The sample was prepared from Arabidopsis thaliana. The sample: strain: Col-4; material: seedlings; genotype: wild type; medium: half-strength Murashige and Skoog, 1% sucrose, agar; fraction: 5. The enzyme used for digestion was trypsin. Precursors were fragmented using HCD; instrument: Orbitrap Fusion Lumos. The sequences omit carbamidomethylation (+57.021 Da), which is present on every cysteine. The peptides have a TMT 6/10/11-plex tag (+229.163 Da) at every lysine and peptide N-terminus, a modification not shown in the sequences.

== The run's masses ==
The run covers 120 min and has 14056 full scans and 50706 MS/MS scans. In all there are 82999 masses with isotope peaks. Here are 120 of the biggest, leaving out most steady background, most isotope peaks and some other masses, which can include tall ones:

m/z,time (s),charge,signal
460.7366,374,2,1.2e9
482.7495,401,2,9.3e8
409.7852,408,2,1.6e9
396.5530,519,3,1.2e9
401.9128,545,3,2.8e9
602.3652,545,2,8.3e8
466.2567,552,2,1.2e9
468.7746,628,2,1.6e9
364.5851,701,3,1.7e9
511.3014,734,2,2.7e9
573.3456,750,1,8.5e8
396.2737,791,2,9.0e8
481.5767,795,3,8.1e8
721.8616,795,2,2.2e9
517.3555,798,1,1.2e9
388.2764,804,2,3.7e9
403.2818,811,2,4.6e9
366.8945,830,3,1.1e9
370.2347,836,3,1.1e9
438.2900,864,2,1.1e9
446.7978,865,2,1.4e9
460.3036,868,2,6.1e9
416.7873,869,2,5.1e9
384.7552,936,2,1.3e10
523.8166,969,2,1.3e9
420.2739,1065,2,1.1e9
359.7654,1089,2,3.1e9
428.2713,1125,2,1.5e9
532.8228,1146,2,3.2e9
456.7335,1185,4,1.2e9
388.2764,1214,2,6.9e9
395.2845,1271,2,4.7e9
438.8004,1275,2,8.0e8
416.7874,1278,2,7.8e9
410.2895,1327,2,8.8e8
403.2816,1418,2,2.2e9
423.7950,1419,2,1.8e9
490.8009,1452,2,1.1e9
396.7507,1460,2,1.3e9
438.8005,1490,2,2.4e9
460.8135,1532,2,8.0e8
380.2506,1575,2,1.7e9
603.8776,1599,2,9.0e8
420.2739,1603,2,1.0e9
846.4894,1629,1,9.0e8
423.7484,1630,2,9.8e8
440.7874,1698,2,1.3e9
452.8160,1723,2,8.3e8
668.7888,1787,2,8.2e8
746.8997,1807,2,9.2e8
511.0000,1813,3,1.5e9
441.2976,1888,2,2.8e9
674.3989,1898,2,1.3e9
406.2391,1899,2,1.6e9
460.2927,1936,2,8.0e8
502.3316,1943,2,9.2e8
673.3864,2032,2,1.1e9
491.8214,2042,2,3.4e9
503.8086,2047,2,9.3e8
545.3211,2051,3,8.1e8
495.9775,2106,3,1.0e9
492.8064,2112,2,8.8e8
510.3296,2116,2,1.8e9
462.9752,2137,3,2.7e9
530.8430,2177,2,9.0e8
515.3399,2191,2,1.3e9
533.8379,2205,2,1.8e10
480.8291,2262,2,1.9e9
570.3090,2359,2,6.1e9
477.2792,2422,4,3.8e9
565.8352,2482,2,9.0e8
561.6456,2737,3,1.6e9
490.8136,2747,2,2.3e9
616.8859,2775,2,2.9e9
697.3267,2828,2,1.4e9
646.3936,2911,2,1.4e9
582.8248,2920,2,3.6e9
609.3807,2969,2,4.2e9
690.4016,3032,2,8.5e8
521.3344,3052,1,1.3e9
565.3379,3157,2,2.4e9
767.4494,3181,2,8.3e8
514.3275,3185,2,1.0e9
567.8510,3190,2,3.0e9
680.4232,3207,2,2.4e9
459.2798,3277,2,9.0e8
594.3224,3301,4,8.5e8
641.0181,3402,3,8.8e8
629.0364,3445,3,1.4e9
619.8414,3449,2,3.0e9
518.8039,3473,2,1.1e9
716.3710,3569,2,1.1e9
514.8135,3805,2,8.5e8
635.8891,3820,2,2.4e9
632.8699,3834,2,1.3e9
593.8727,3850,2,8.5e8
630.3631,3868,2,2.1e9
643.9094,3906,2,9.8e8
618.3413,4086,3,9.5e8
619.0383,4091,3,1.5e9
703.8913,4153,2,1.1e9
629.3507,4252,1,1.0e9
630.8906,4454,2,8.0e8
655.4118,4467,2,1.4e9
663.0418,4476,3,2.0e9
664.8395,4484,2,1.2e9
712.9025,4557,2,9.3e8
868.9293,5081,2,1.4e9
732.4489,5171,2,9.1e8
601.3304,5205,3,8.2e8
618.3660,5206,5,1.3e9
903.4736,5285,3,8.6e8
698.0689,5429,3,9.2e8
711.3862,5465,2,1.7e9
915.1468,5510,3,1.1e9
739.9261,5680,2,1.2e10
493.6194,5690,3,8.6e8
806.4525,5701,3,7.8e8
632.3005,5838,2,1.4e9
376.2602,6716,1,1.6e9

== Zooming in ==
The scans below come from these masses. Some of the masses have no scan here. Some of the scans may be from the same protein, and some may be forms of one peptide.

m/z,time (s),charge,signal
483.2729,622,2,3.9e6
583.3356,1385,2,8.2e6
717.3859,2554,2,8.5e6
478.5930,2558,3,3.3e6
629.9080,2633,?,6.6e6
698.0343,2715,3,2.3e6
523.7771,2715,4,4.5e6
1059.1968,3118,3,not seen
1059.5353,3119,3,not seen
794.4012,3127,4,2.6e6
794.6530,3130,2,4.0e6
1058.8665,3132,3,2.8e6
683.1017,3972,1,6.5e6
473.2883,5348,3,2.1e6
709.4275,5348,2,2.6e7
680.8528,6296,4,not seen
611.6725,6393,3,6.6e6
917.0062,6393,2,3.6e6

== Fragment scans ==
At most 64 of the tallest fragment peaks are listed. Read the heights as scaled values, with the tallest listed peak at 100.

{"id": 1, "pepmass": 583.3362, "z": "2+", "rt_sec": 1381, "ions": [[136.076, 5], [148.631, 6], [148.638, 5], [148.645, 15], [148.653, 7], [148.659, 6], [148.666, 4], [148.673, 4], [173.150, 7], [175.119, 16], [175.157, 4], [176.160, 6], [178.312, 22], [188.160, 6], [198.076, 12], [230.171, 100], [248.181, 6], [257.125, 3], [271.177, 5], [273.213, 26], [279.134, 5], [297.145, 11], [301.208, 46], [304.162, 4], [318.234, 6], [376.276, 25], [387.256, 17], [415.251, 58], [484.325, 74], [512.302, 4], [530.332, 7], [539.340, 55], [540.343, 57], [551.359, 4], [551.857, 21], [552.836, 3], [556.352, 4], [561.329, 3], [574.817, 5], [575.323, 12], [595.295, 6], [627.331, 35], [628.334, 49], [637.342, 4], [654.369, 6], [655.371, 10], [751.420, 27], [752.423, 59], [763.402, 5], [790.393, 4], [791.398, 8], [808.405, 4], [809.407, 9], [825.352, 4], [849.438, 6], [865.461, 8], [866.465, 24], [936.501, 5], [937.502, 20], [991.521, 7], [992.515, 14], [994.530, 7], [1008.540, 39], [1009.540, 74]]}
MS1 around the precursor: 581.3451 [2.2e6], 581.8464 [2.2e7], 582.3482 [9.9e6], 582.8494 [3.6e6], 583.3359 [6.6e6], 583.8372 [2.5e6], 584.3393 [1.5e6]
Matches: no reliable match

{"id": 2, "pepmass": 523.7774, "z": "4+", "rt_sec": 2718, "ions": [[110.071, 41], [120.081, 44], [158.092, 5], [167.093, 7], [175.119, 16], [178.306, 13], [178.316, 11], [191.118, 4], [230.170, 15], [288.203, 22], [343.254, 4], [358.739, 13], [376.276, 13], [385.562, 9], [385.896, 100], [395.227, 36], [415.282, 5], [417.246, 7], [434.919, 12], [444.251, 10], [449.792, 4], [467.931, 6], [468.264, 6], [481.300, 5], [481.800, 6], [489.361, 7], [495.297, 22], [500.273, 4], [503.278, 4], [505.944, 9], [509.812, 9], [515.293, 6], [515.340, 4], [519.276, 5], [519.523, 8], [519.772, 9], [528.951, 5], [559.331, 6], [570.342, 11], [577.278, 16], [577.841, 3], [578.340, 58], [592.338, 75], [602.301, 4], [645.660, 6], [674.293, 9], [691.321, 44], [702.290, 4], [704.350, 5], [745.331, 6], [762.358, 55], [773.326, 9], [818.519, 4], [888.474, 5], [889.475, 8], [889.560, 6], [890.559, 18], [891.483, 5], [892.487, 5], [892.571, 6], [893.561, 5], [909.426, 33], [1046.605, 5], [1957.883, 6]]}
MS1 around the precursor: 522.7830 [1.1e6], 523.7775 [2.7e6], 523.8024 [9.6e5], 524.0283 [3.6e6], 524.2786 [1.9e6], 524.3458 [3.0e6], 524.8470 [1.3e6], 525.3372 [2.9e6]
Matches:
1) KEICGHFANCELR	99%
From: Phosphoglycerate mutase-like protein 1 (At5g64460, Q9FGF0)
Assigned peaks: 175.119 is y1, 288.203 is y2, 417.246 is y3, 577.278 is y4, 691.321 is y5, 762.358 is y6, 909.426 is y7, 358.739 is b2^2, 415.282 is b3^2, 495.297 is b4^2, 1046.605 is b5, 592.338 is b6^2, 395.227 is b6^3, 444.251 is b7^3, 467.931 is b8^3, 505.944 is b9^3, 602.301 is b11^3, 158.092 is y1-NH3, 674.293 is y5-NH3, 745.331 is y6-NH3, 515.293 is b5-NH3^2, 519.276 is parent-H2O^4, 519.523 is parent-NH3^4, 110.071 is Imm-H, 120.081 is Imm-F, 230.170 is intact tag, 468.264 is b8^3 M+1, 519.772 is parent-NH3^4 M+1

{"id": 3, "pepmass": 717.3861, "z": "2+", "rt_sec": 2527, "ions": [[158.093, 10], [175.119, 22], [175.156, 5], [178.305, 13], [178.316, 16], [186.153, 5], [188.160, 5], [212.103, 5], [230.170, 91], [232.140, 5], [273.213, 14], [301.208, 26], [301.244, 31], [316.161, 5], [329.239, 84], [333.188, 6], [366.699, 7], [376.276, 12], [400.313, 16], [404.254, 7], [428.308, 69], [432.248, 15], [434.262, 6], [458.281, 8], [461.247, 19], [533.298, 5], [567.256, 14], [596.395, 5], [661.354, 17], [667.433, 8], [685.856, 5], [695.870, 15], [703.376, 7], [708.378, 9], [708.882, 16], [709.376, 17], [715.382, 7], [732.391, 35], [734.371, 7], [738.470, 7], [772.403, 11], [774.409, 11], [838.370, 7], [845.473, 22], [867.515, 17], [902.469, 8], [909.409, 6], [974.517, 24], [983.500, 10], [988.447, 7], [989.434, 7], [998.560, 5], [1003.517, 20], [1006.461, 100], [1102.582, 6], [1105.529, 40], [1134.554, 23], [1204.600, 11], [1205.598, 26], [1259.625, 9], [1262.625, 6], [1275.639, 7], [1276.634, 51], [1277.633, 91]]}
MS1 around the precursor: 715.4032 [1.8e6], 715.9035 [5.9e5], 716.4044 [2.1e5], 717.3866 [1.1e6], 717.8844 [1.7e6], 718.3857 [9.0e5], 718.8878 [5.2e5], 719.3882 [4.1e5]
Matches:
1) VVPAAAEMSSSR	99%
From: Tetratricopeptide SHNi-TPR domain-containing protein (At4g37210, A0A654FW96)
Assigned peaks: 175.119 is y1, 567.256 is y5, 838.370 is y8, 909.409 is y9, 1006.461 is y10, 1105.529 is y11, 329.239 is b1, 428.308 is b2, 596.395 is b4, 667.433 is b5, 738.470 is b6, 867.515 is b7, 998.560 is b8, 158.093 is y1-NH3, 988.447 is y10-H2O, 989.434 is y10-NH3, 301.244 is a1, 400.313 is a2, 708.378 is parent-H2O^2, 230.170 is intact tag
Probable second peptide in the scan: AMTQALEQTGR, 2+, precursor 717.89. Ions: 232.140 is y2, 333.188 is y3, 432.248 is b2, 461.247 is y4, 533.298 is b3, 661.354 is b4, 703.376 is y6, 732.391 is b5, 774.409 is y7, 845.473 is b6, 902.469 is y8, 974.517 is b7, 1003.517 is y9, 1102.582 is b8, 1134.554 is y10

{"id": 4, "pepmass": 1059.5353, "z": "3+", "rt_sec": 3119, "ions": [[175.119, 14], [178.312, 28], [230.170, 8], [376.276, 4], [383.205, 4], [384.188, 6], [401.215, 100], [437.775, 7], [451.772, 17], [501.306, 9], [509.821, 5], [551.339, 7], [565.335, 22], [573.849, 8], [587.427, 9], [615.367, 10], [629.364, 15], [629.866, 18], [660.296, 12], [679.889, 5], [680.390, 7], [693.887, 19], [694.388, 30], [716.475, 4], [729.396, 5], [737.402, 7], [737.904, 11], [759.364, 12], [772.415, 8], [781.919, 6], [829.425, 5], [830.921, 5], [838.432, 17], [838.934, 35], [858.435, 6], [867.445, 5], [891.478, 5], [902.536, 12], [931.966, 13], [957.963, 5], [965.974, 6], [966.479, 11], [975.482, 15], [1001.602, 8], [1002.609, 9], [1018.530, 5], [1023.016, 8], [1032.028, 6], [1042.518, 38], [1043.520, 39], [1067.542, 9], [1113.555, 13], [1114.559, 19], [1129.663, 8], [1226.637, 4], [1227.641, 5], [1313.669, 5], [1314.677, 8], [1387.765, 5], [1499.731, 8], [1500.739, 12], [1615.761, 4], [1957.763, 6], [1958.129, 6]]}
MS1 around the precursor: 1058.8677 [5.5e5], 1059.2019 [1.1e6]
Matches:
1) KEGEVQQESSN[Deamidated]GESLAPSVVSGDPER isolated at M+2	90%
From: Tetratricopeptide SHNi-TPR domain-containing protein (At4g37210, A0A654FW96)
Assigned peaks: 175.119 is y1, 401.215 is y3, 660.296 is y6, 759.364 is y7, 858.435 is y8, 1042.518 is y10, 1113.555 is y11, 1226.637 is y12, 1313.669 is y13, 1499.731 is y15, 587.427 is b1, 716.475 is b2, 902.536 is b4, 451.772 is b4^2, 1001.602 is b5, 501.306 is b5^2, 1129.663 is b6, 565.335 is b6^2, 629.364 is b7^2, 693.887 is b8^2, 737.402 is b9^2, 838.432 is b11^2, 1500.739 is b25^2, 383.205 is y3-H2O, 384.188 is y3-NH3, 829.425 is b11-H2O^2, 965.974 is b14-H2O^2, 1023.016 is b15-NH3^2, 230.170 is intact tag, 629.866 is b7^2 M+1, 694.388 is b8^2 M+1, 737.904 is b9^2 M+1, 838.934 is b11^2 M+1, 966.479 is b14-H2O^2 M+1, 1002.609 is b5 M+1, 1043.520 is y10 M+1, 1114.559 is y11 M+1, 1227.641 is y12 M+1, 1314.677 is y13 M+1

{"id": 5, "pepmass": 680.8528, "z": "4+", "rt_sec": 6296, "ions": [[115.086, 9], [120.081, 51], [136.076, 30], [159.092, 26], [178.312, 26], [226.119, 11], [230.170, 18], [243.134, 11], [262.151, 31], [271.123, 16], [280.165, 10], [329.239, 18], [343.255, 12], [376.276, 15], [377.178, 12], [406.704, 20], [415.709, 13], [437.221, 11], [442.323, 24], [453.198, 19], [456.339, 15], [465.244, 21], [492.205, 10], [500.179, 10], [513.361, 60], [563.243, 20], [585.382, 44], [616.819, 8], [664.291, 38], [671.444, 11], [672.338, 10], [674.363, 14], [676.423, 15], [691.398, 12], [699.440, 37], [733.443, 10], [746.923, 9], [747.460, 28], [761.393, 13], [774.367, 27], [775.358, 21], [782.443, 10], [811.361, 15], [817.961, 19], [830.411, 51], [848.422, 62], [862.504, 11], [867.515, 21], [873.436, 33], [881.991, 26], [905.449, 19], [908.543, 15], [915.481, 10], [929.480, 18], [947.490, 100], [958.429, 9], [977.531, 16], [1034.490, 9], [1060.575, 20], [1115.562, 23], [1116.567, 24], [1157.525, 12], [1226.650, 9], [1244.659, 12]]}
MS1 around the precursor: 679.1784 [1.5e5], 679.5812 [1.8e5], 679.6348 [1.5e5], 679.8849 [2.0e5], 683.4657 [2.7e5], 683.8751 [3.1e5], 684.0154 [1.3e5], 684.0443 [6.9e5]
Matches:
1) IIEPQGLIFDHAAQFFTADDSR	99%
From: AT3g04650/F7O18_13 (At3g04650, Q9SR09)
Assigned peaks: 262.151 is y2, 377.178 is y3, 492.205 is y4, 563.243 is y5, 664.291 is y6, 811.361 is y7, 958.429 is y8, 1157.525 is y10, 343.255 is b1, 456.339 is b2, 585.382 is b3, 867.515 is b6, 746.923 is b11^2, 782.443 is b12^2, 817.961 is b13^2, 881.991 is b14^2, 120.081 is Imm-F, 230.170 is intact tag

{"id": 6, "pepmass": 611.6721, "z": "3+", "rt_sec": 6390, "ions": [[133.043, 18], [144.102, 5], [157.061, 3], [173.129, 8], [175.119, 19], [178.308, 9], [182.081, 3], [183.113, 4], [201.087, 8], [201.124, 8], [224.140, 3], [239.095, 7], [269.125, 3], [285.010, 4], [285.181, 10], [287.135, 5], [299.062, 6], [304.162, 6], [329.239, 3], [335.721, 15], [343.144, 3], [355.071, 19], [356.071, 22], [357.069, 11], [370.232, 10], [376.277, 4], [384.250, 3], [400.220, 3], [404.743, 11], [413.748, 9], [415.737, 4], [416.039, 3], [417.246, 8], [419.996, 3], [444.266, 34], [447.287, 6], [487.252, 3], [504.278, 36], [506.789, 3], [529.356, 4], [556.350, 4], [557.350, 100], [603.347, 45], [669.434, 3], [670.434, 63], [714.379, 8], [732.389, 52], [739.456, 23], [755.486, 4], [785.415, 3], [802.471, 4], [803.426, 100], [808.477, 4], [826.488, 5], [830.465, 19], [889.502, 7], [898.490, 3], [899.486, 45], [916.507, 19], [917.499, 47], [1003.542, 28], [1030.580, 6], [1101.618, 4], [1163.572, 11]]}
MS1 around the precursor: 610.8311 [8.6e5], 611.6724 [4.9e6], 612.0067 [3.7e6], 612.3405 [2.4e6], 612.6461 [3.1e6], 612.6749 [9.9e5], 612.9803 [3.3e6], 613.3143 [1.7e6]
Matches:
1) VDILCSLAEVSLER	99%
From: Tetratricopeptide SHNi-TPR domain-containing protein (At4g37210, A0A654FW96)
Assigned peaks: 175.119 is y1, 304.162 is y2, 417.246 is y3, 504.278 is y4, 603.347 is y5, 732.389 is y6, 803.426 is y7, 916.507 is y8, 1003.542 is y9, 1163.572 is y10, 329.239 is b1, 444.266 is b2, 557.350 is b3, 670.434 is b4, 830.465 is b5, 917.499 is b6, 1030.580 is b7, 1101.618 is b8, 287.135 is y2-NH3, 400.220 is y3-NH3, 487.252 is y4-NH3, 714.379 is y6-H2O, 785.415 is y7-H2O, 899.486 is b6-H2O, 529.356 is a3, 802.471 is a5, 889.502 is a6, 173.129 is int(SL-CO), 183.113 is int(SL-H2O), 201.087 is int(AE), 201.124 is int(SL), 133.043 is Imm-C(cam)

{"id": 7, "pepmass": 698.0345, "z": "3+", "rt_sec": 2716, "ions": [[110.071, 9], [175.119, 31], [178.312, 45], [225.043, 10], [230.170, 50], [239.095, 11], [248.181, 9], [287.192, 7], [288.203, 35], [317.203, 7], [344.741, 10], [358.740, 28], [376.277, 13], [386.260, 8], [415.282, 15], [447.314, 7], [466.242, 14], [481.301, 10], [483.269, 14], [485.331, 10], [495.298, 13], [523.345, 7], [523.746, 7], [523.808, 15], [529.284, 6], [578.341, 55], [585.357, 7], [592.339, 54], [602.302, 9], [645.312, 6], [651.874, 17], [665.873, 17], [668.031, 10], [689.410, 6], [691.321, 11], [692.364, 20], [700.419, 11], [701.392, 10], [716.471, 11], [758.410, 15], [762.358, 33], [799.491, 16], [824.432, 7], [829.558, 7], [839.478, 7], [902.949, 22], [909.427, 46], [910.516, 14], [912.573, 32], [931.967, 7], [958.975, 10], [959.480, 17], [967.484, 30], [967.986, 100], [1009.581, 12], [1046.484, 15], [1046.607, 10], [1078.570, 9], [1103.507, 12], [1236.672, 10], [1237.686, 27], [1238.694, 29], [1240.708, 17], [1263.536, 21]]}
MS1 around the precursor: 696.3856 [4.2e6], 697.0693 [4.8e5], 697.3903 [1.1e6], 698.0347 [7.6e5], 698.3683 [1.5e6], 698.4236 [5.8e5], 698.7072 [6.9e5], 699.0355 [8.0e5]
The same neutral mass as scan 2, in a different charge state and at about the same time. The peaks in common include scan 2's b4^2, b5, b6^2, y1, y2, y5, y6 and y7.
Matches:
1) KEICGHFANCELR	99%
From: Phosphoglycerate mutase-like protein 1 (At5g64460, Q9FGF0)
Assigned peaks: 175.119 is y1, 288.203 is y2, 691.321 is y5, 762.358 is y6, 909.427 is y7, 1046.484 is y8, 523.746 is y8^2, 1103.507 is y9, 1263.536 is y10, 716.471 is b2, 358.740 is b2^2, 829.558 is b3, 415.282 is b3^2, 495.298 is b4^2, 1046.607 is b5, 523.808 is b5^2, 592.339 is b6^2, 665.873 is b7^2, 701.392 is b8^2, 758.410 is b9^2, 902.949 is b11^2, 692.364 is parent-NH3^3, 110.071 is Imm-H, 230.170 is intact tag

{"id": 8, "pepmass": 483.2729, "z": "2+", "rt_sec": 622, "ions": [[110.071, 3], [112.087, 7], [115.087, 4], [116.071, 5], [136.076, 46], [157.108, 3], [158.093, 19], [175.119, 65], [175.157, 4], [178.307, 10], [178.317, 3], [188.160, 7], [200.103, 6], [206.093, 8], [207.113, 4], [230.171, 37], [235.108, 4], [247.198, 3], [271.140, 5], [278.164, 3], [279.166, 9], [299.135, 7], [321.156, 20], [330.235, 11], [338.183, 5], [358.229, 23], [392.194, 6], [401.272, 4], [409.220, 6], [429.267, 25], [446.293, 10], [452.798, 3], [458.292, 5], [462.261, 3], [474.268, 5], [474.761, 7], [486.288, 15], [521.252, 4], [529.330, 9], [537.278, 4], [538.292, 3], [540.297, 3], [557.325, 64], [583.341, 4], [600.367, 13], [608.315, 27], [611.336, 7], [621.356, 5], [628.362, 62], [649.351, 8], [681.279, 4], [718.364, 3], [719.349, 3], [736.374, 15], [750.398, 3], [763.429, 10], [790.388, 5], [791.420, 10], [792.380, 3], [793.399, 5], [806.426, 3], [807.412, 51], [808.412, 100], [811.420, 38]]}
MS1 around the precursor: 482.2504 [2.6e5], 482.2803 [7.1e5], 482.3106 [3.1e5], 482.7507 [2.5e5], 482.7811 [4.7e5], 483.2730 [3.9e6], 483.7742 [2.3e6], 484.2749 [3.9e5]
Matches:
1) QAGAFSR	70%
Assigned peaks: 175.119 is y1, 409.220 is y3, 537.278 is y5, 608.315 is y6, 358.229 is b1, 429.267 is b2, 486.288 is b3, 557.325 is b4, 791.420 is b6, 157.108 is y1-H2O, 158.093 is y1-NH3, 392.194 is y3-NH3, 540.297 is b4-NH3, 330.235 is a1, 401.272 is a2, 458.292 is a3, 529.330 is a4, 763.429 is a6, 474.268 is parent-H2O^2, 474.761 is parent-NH3^2, 200.103 is int(AGA), 112.087 is Imm-R-NH3, 230.171 is intact tag

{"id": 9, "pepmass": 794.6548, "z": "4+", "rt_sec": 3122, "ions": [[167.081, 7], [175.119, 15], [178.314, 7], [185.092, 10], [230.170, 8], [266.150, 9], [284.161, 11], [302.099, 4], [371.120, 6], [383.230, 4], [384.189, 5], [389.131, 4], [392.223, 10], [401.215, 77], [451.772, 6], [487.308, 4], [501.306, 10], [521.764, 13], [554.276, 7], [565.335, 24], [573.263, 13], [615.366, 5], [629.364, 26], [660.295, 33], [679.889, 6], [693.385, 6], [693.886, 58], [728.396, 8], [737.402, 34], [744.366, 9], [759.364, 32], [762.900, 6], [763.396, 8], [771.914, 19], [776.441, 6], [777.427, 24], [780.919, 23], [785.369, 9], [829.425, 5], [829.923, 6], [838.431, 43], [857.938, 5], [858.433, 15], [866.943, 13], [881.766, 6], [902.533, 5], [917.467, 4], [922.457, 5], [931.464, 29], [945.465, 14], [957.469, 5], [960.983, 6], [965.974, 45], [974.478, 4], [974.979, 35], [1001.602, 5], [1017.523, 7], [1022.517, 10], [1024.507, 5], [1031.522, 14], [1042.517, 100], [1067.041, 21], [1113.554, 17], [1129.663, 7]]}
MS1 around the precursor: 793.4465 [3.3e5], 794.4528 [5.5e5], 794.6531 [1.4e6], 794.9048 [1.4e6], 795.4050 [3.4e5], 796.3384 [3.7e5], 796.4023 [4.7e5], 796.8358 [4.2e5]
Matches:
1) KEGEVQQESSN[Deamidated]GESLAPSVVSGDPER isolated at M+1	90%
From: Tetratricopeptide SHNi-TPR domain-containing protein (At4g37210, A0A654FW96)
Assigned peaks: 175.119 is y1, 401.215 is y3, 573.263 is y5, 660.295 is y6, 759.364 is y7, 858.433 is y8, 945.465 is y9, 1042.517 is y10, 521.764 is y10^2, 1113.554 is y11, 902.533 is b4, 451.772 is b4^2, 1001.602 is b5, 501.306 is b5^2, 1129.663 is b6, 565.335 is b6^2, 629.364 is b7^2, 693.886 is b8^2, 737.402 is b9^2, 780.919 is b10^2, 838.431 is b11^2, 866.943 is b12^2, 931.464 is b13^2, 974.979 is b14^2, 1031.522 is b15^2, 1067.041 is b16^2, 384.189 is y3-NH3, 1024.507 is y10-H2O, 728.396 is b9-H2O^2, 771.914 is b10-H2O^2, 829.425 is b11-H2O^2, 829.923 is b11-NH3^2, 857.938 is b12-H2O^2, 922.457 is b13-H2O^2, 965.974 is b14-H2O^2, 1022.517 is b15-H2O^2, 167.081 is int(PS-H2O), 185.092 is int(PS), 266.150 is int(PSV-H2O), 284.161 is int(PSV), 302.099 is int(N[Deamidated]GE), 383.230 is int(PSVV), 389.131 is int(SN[Deamidated]GE), 230.170 is intact tag

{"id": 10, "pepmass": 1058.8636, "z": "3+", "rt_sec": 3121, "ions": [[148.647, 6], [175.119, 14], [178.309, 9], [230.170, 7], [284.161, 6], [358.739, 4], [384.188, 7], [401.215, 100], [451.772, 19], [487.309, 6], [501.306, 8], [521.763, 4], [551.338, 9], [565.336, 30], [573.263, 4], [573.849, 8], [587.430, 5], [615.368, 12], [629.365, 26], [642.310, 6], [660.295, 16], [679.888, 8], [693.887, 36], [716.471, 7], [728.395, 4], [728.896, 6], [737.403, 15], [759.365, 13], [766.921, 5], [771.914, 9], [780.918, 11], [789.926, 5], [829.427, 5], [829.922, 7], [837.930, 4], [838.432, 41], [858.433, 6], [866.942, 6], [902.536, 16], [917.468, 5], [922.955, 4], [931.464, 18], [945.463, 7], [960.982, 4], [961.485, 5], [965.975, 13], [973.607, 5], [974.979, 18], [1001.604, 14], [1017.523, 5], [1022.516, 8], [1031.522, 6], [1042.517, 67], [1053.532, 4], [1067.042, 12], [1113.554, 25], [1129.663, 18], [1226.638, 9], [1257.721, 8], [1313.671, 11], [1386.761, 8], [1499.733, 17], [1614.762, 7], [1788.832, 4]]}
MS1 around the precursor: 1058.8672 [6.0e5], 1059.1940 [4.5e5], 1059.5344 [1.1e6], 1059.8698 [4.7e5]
Matches:
1) KEGEVQQESSN[Deamidated]GESLAPSVVSGDPER	99%
From: Tetratricopeptide SHNi-TPR domain-containing protein (At4g37210, A0A654FW96)
Assigned peaks: 175.119 is y1, 401.215 is y3, 573.263 is y5, 660.295 is y6, 759.365 is y7, 858.433 is y8, 945.463 is y9, 1042.517 is y10, 521.763 is y10^2, 1113.554 is y11, 1226.638 is y12, 1313.671 is y13, 1499.733 is y15, 1614.762 is y16, 1788.832 is y18, 587.430 is b1, 716.471 is b2, 358.739 is b2^2, 902.536 is b4, 451.772 is b4^2, 1001.604 is b5, 501.306 is b5^2, 1129.663 is b6, 565.336 is b6^2, 1257.721 is b7, 629.365 is b7^2, 1386.761 is b8, 693.887 is b8^2, 737.403 is b9^2, 780.918 is b10^2, 838.432 is b11^2, 866.942 is b12^2, 931.464 is b13^2, 974.979 is b14^2, 1031.522 is b15^2, 1067.042 is b16^2, 384.188 is y3-NH3, 728.395 is b9-H2O^2, 728.896 is b9-NH3^2, 771.914 is b10-H2O^2, 829.427 is b11-H2O^2, 829.922 is b11-NH3^2, 922.955 is b13-NH3^2, 965.975 is b14-H2O^2, 1022.516 is b15-H2O^2, 973.607 is a5, 284.161 is int(PSV), 230.170 is intact tag

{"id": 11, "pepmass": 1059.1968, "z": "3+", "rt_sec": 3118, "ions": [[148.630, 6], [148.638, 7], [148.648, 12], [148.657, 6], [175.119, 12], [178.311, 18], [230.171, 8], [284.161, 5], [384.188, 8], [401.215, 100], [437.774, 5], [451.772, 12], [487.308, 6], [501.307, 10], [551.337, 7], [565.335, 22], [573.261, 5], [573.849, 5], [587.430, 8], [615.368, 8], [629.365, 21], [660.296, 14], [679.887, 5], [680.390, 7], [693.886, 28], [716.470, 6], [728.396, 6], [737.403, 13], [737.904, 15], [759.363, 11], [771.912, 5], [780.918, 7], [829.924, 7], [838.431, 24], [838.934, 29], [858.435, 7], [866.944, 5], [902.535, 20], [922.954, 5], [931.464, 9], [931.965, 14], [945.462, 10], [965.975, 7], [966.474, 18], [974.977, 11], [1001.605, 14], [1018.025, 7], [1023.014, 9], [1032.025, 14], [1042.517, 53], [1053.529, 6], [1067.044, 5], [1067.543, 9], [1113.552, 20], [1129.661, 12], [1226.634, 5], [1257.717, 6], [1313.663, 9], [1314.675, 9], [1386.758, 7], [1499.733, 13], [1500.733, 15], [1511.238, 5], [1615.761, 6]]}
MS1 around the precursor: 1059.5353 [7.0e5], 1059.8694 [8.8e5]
Matches:
1) KEGEVQQESSN[Deamidated]GESLAPSVVSGDPER isolated at M+1	90%
From: Tetratricopeptide SHNi-TPR domain-containing protein (At4g37210, A0A654FW96)
Assigned peaks: 175.119 is y1, 401.215 is y3, 573.261 is y5, 660.296 is y6, 759.363 is y7, 858.435 is y8, 945.462 is y9, 1042.517 is y10, 1113.552 is y11, 1226.634 is y12, 1313.663 is y13, 1499.733 is y15, 587.430 is b1, 716.470 is b2, 902.535 is b4, 451.772 is b4^2, 1001.605 is b5, 501.307 is b5^2, 1129.661 is b6, 565.335 is b6^2, 1257.717 is b7, 629.365 is b7^2, 1386.758 is b8, 693.886 is b8^2, 737.403 is b9^2, 780.918 is b10^2, 838.431 is b11^2, 866.944 is b12^2, 931.464 is b13^2, 974.977 is b14^2, 1067.044 is b16^2, 1500.733 is b25^2, 384.188 is y3-NH3, 728.396 is b9-H2O^2, 771.912 is b10-H2O^2, 829.924 is b11-NH3^2, 922.954 is b13-NH3^2, 965.975 is b14-H2O^2, 966.474 is b14-NH3^2, 1023.014 is b15-NH3^2, 284.161 is int(PSV), 230.171 is intact tag, 737.904 is b9^2 M+1, 838.934 is b11^2 M+1, 931.965 is b13^2 M+1, 1067.543 is b16^2 M+1, 1314.675 is y13 M+1

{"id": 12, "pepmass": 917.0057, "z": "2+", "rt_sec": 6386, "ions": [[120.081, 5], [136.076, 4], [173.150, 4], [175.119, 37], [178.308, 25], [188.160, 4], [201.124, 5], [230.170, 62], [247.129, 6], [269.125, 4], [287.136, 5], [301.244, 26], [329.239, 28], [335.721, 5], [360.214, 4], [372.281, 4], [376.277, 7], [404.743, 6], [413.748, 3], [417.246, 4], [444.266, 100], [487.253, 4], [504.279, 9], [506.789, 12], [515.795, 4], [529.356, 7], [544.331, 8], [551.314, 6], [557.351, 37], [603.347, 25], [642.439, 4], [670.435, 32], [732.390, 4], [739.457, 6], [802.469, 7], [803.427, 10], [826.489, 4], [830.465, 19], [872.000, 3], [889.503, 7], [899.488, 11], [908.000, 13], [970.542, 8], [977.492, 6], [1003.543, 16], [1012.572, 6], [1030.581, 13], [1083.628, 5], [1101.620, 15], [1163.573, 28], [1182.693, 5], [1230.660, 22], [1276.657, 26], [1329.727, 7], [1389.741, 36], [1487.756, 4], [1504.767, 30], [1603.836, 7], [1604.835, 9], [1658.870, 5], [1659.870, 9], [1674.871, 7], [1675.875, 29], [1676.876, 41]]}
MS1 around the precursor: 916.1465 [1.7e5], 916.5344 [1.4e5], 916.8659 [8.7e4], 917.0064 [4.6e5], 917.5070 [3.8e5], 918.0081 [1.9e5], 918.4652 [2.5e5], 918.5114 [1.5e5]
The same neutral mass as scan 6, at another charge and at about the same time. Recurring here: scan 6's y1, y3, y4, y5, y6, y7, y9 and y10.
Matches:
1) VDILCSLAEVSLER	99%
From: Tetratricopeptide SHNi-TPR domain-containing protein (At4g37210, A0A654FW96)
Assigned peaks: 175.119 is y1, 417.246 is y3, 504.279 is y4, 603.347 is y5, 732.390 is y6, 803.427 is y7, 1003.543 is y9, 1163.573 is y10, 1276.657 is y11, 1389.741 is y12, 1504.767 is y13, 329.239 is b1, 444.266 is b2, 557.351 is b3, 670.435 is b4, 830.465 is b5, 1030.581 is b7, 1101.620 is b8, 1230.660 is b9, 1329.727 is b10, 287.136 is y2-NH3, 487.253 is y4-NH3, 899.488 is b6-H2O, 1012.572 is b7-H2O, 301.244 is a1, 529.356 is a3, 642.439 is a4, 802.469 is a5, 908.000 is parent-H2O^2, 201.124 is int(SL), 230.170 is intact tag

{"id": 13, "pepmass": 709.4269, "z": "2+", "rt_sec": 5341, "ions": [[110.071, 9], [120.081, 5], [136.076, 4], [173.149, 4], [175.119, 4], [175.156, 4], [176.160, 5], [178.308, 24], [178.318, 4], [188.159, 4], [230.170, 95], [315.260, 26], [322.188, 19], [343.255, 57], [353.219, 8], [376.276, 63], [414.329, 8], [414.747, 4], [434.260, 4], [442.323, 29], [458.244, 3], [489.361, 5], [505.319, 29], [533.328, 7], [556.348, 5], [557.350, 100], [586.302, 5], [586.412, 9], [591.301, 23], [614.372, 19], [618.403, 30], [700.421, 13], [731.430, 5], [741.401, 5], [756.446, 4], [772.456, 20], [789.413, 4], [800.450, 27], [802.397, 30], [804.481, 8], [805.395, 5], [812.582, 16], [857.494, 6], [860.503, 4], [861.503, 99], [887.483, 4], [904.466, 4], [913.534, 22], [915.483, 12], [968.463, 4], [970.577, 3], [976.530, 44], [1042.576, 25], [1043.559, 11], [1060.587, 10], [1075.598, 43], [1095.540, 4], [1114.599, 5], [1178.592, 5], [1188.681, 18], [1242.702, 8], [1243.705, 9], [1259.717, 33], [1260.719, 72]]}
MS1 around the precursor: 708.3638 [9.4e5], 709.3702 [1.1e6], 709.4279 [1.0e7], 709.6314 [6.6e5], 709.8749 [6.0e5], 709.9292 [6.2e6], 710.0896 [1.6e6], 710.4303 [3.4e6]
Matches:
1) LVDGWLEK	99%
From: AT3g04650/F7O18_13 (At3g04650, Q9SR09)
Assigned peaks: 376.276 is y1, 505.319 is y2, 618.403 is y3, 804.481 is y4, 861.503 is y5, 976.530 is y6, 1075.598 is y7, 343.255 is b1, 442.323 is b2, 557.350 is b3, 614.372 is b4, 800.450 is b5, 913.534 is b6, 1042.576 is b7, 315.260 is a1, 414.329 is a2, 772.456 is a5, 700.421 is parent-H2O^2, 230.170 is intact tag
Probable second peptide in the scan: GAIIGDTIVSGTEVPIK, 3+, precursor 710.09. Ions: 489.361 is y2, 586.412 is y3, 756.446 is b6, 857.494 is b7, 970.577 is b8

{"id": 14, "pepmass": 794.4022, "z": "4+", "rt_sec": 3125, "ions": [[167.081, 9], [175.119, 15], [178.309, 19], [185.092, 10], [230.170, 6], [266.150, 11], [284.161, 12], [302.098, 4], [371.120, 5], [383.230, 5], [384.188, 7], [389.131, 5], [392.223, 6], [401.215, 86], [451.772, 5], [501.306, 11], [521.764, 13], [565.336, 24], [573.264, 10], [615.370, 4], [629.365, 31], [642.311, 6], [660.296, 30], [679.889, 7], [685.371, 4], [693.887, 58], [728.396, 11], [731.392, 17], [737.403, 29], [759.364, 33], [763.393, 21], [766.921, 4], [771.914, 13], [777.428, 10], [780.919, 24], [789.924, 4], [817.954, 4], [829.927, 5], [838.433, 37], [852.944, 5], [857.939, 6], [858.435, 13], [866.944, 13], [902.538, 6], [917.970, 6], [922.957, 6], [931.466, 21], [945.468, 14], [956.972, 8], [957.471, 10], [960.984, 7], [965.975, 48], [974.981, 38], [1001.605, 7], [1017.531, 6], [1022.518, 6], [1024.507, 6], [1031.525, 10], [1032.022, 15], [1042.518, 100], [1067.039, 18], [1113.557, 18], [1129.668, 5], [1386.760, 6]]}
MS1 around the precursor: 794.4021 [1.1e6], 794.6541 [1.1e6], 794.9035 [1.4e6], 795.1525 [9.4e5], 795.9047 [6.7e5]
Same neutral mass as scan 10, in a different charge state and at about the same time. Shared peaks include that scan's y5, y6, y7, y8, y9, y10, y10^2 and y11.
Matches:
1) KEGEVQQESSN[Deamidated]GESLAPSVVSGDPER	99%
From: Tetratricopeptide SHNi-TPR domain-containing protein (At4g37210, A0A654FW96)
Assigned peaks: 175.119 is y1, 401.215 is y3, 573.264 is y5, 660.296 is y6, 759.364 is y7, 858.435 is y8, 945.468 is y9, 1042.518 is y10, 521.764 is y10^2, 1113.557 is y11, 902.538 is b4, 451.772 is b4^2, 1001.605 is b5, 501.306 is b5^2, 1129.668 is b6, 565.336 is b6^2, 629.365 is b7^2, 1386.760 is b8, 693.887 is b8^2, 737.403 is b9^2, 780.919 is b10^2, 838.433 is b11^2, 866.944 is b12^2, 931.466 is b13^2, 974.981 is b14^2, 1031.525 is b15^2, 1067.039 is b16^2, 384.188 is y3-NH3, 1024.507 is y10-H2O, 685.371 is b8-NH3^2, 728.396 is b9-H2O^2, 771.914 is b10-H2O^2, 829.927 is b11-NH3^2, 857.939 is b12-H2O^2, 922.957 is b13-NH3^2, 965.975 is b14-H2O^2, 1022.518 is b15-H2O^2, 167.081 is int(PS-H2O), 185.092 is int(PS), 266.150 is int(PSV-H2O), 284.161 is int(PSV), 302.098 is int(N[Deamidated]GE), 383.230 is int(PSVV), 389.131 is int(SN[Deamidated]GE), 230.170 is intact tag, 1032.022 is b15^2 M+1

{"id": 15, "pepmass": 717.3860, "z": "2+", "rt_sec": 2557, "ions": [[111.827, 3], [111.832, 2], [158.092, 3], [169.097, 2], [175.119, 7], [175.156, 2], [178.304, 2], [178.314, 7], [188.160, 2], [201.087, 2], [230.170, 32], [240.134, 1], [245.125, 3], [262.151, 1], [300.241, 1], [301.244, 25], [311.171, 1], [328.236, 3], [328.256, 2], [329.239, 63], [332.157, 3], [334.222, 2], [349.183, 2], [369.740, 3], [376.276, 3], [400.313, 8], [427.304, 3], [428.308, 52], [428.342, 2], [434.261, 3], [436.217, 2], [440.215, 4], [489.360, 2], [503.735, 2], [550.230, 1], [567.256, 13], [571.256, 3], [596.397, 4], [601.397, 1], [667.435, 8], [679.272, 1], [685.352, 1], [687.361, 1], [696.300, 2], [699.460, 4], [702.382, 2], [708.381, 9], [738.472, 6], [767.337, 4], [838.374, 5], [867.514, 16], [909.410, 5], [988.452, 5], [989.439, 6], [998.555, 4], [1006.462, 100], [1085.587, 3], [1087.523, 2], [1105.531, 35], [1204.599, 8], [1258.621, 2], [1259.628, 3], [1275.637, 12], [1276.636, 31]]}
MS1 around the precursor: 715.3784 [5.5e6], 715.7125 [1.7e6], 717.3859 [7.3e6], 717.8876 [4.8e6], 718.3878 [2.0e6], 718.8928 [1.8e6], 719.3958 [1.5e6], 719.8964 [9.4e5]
Same precursor as scan 3. The peaks in common include that scan's b7, b8, y1, y5, y8, y9, y10 and y11.
Matches:
1) VVPAAAEMSSSR	99%
From: Tetratricopeptide SHNi-TPR domain-containing protein (At4g37210, A0A654FW96)
Assigned peaks: 175.119 is y1, 262.151 is y2, 349.183 is y3, 436.217 is y4, 567.256 is y5, 696.300 is y6, 767.337 is y7, 838.374 is y8, 909.410 is y9, 1006.462 is y10, 503.735 is y10^2, 1105.531 is y11, 329.239 is b1, 428.308 is b2, 596.397 is b4, 667.435 is b5, 738.472 is b6, 867.514 is b7, 998.555 is b8, 1085.587 is b9, 158.092 is y1-NH3, 245.125 is y2-NH3, 332.157 is y3-NH3, 550.230 is y5-NH3, 679.272 is y6-NH3, 988.452 is y10-H2O, 989.439 is y10-NH3, 1087.523 is y11-H2O, 301.244 is a1, 400.313 is a2, 708.381 is parent-H2O^2, 169.097 is int(PA), 201.087 is int(AE), 240.134 is int(PAA), 311.171 is int(PAAA), 440.215 is int(PAAAE), 571.256 is int(PAAAEM), 230.170 is intact tag

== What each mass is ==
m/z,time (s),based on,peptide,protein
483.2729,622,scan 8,QAGAFSR (uncertain),-
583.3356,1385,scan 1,unknown,-
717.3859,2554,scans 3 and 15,VVPAAAEMSSSR,Tetratricopeptide SHNi-TPR domain-containing protein (A0A654FW96)
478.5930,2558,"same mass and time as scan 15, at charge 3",VVPAAAEMSSSR,Tetratricopeptide SHNi-TPR domain-containing protein (A0A654FW96)
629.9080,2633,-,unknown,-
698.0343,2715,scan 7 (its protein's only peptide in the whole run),KEICGHFANCELR,At5g64460 (rests on one peptide)
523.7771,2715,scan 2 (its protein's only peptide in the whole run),KEICGHFANCELR,At5g64460 (rests on one peptide)
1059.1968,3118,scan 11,KEGEVQQESSN[Deamidated]GESLAPSVVSGDPER isolated at M+1,Tetratricopeptide SHNi-TPR domain-containing protein (A0A654FW96)
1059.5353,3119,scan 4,KEGEVQQESSN[Deamidated]GESLAPSVVSGDPER isolated at M+2,Tetratricopeptide SHNi-TPR domain-containing protein (A0A654FW96)
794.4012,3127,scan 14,KEGEVQQESSN[Deamidated]GESLAPSVVSGDPER,Tetratricopeptide SHNi-TPR domain-containing protein (A0A654FW96)
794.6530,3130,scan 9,KEGEVQQESSN[Deamidated]GESLAPSVVSGDPER isolated at M+1,Tetratricopeptide SHNi-TPR domain-containing protein (A0A654FW96)
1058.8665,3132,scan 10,KEGEVQQESSN[Deamidated]GESLAPSVVSGDPER,Tetratricopeptide SHNi-TPR domain-containing protein (A0A654FW96)
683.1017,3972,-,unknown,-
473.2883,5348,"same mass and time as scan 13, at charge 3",LVDGWLEK,AT3g04650/F7O18_13 (Q9SR09)
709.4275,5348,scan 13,LVDGWLEK,AT3g04650/F7O18_13 (Q9SR09)
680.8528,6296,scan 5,IIEPQGLIFDHAAQFFTADDSR,AT3g04650/F7O18_13 (Q9SR09)
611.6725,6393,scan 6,VDILCSLAEVSLER,Tetratricopeptide SHNi-TPR domain-containing protein (A0A654FW96)
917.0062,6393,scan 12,VDILCSLAEVSLER,Tetratricopeptide SHNi-TPR domain-containing protein (A0A654FW96)

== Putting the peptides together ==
- Scans 3, 4, 6, 9, 10, 11, 12, 14 and 15: 3 peptides of Tetratricopeptide SHNi-TPR domain-containing protein (At4g37210, A0A654FW96). These scans cover residues 149-174, 240-253 and 407-418 of its 492 residues.
- Scans 5 and 13: 2 peptides of AT3g04650/F7O18_13 (At3g04650, Q9SR09). These scans cover residues 136-157 and 161-168 of its 486 residues.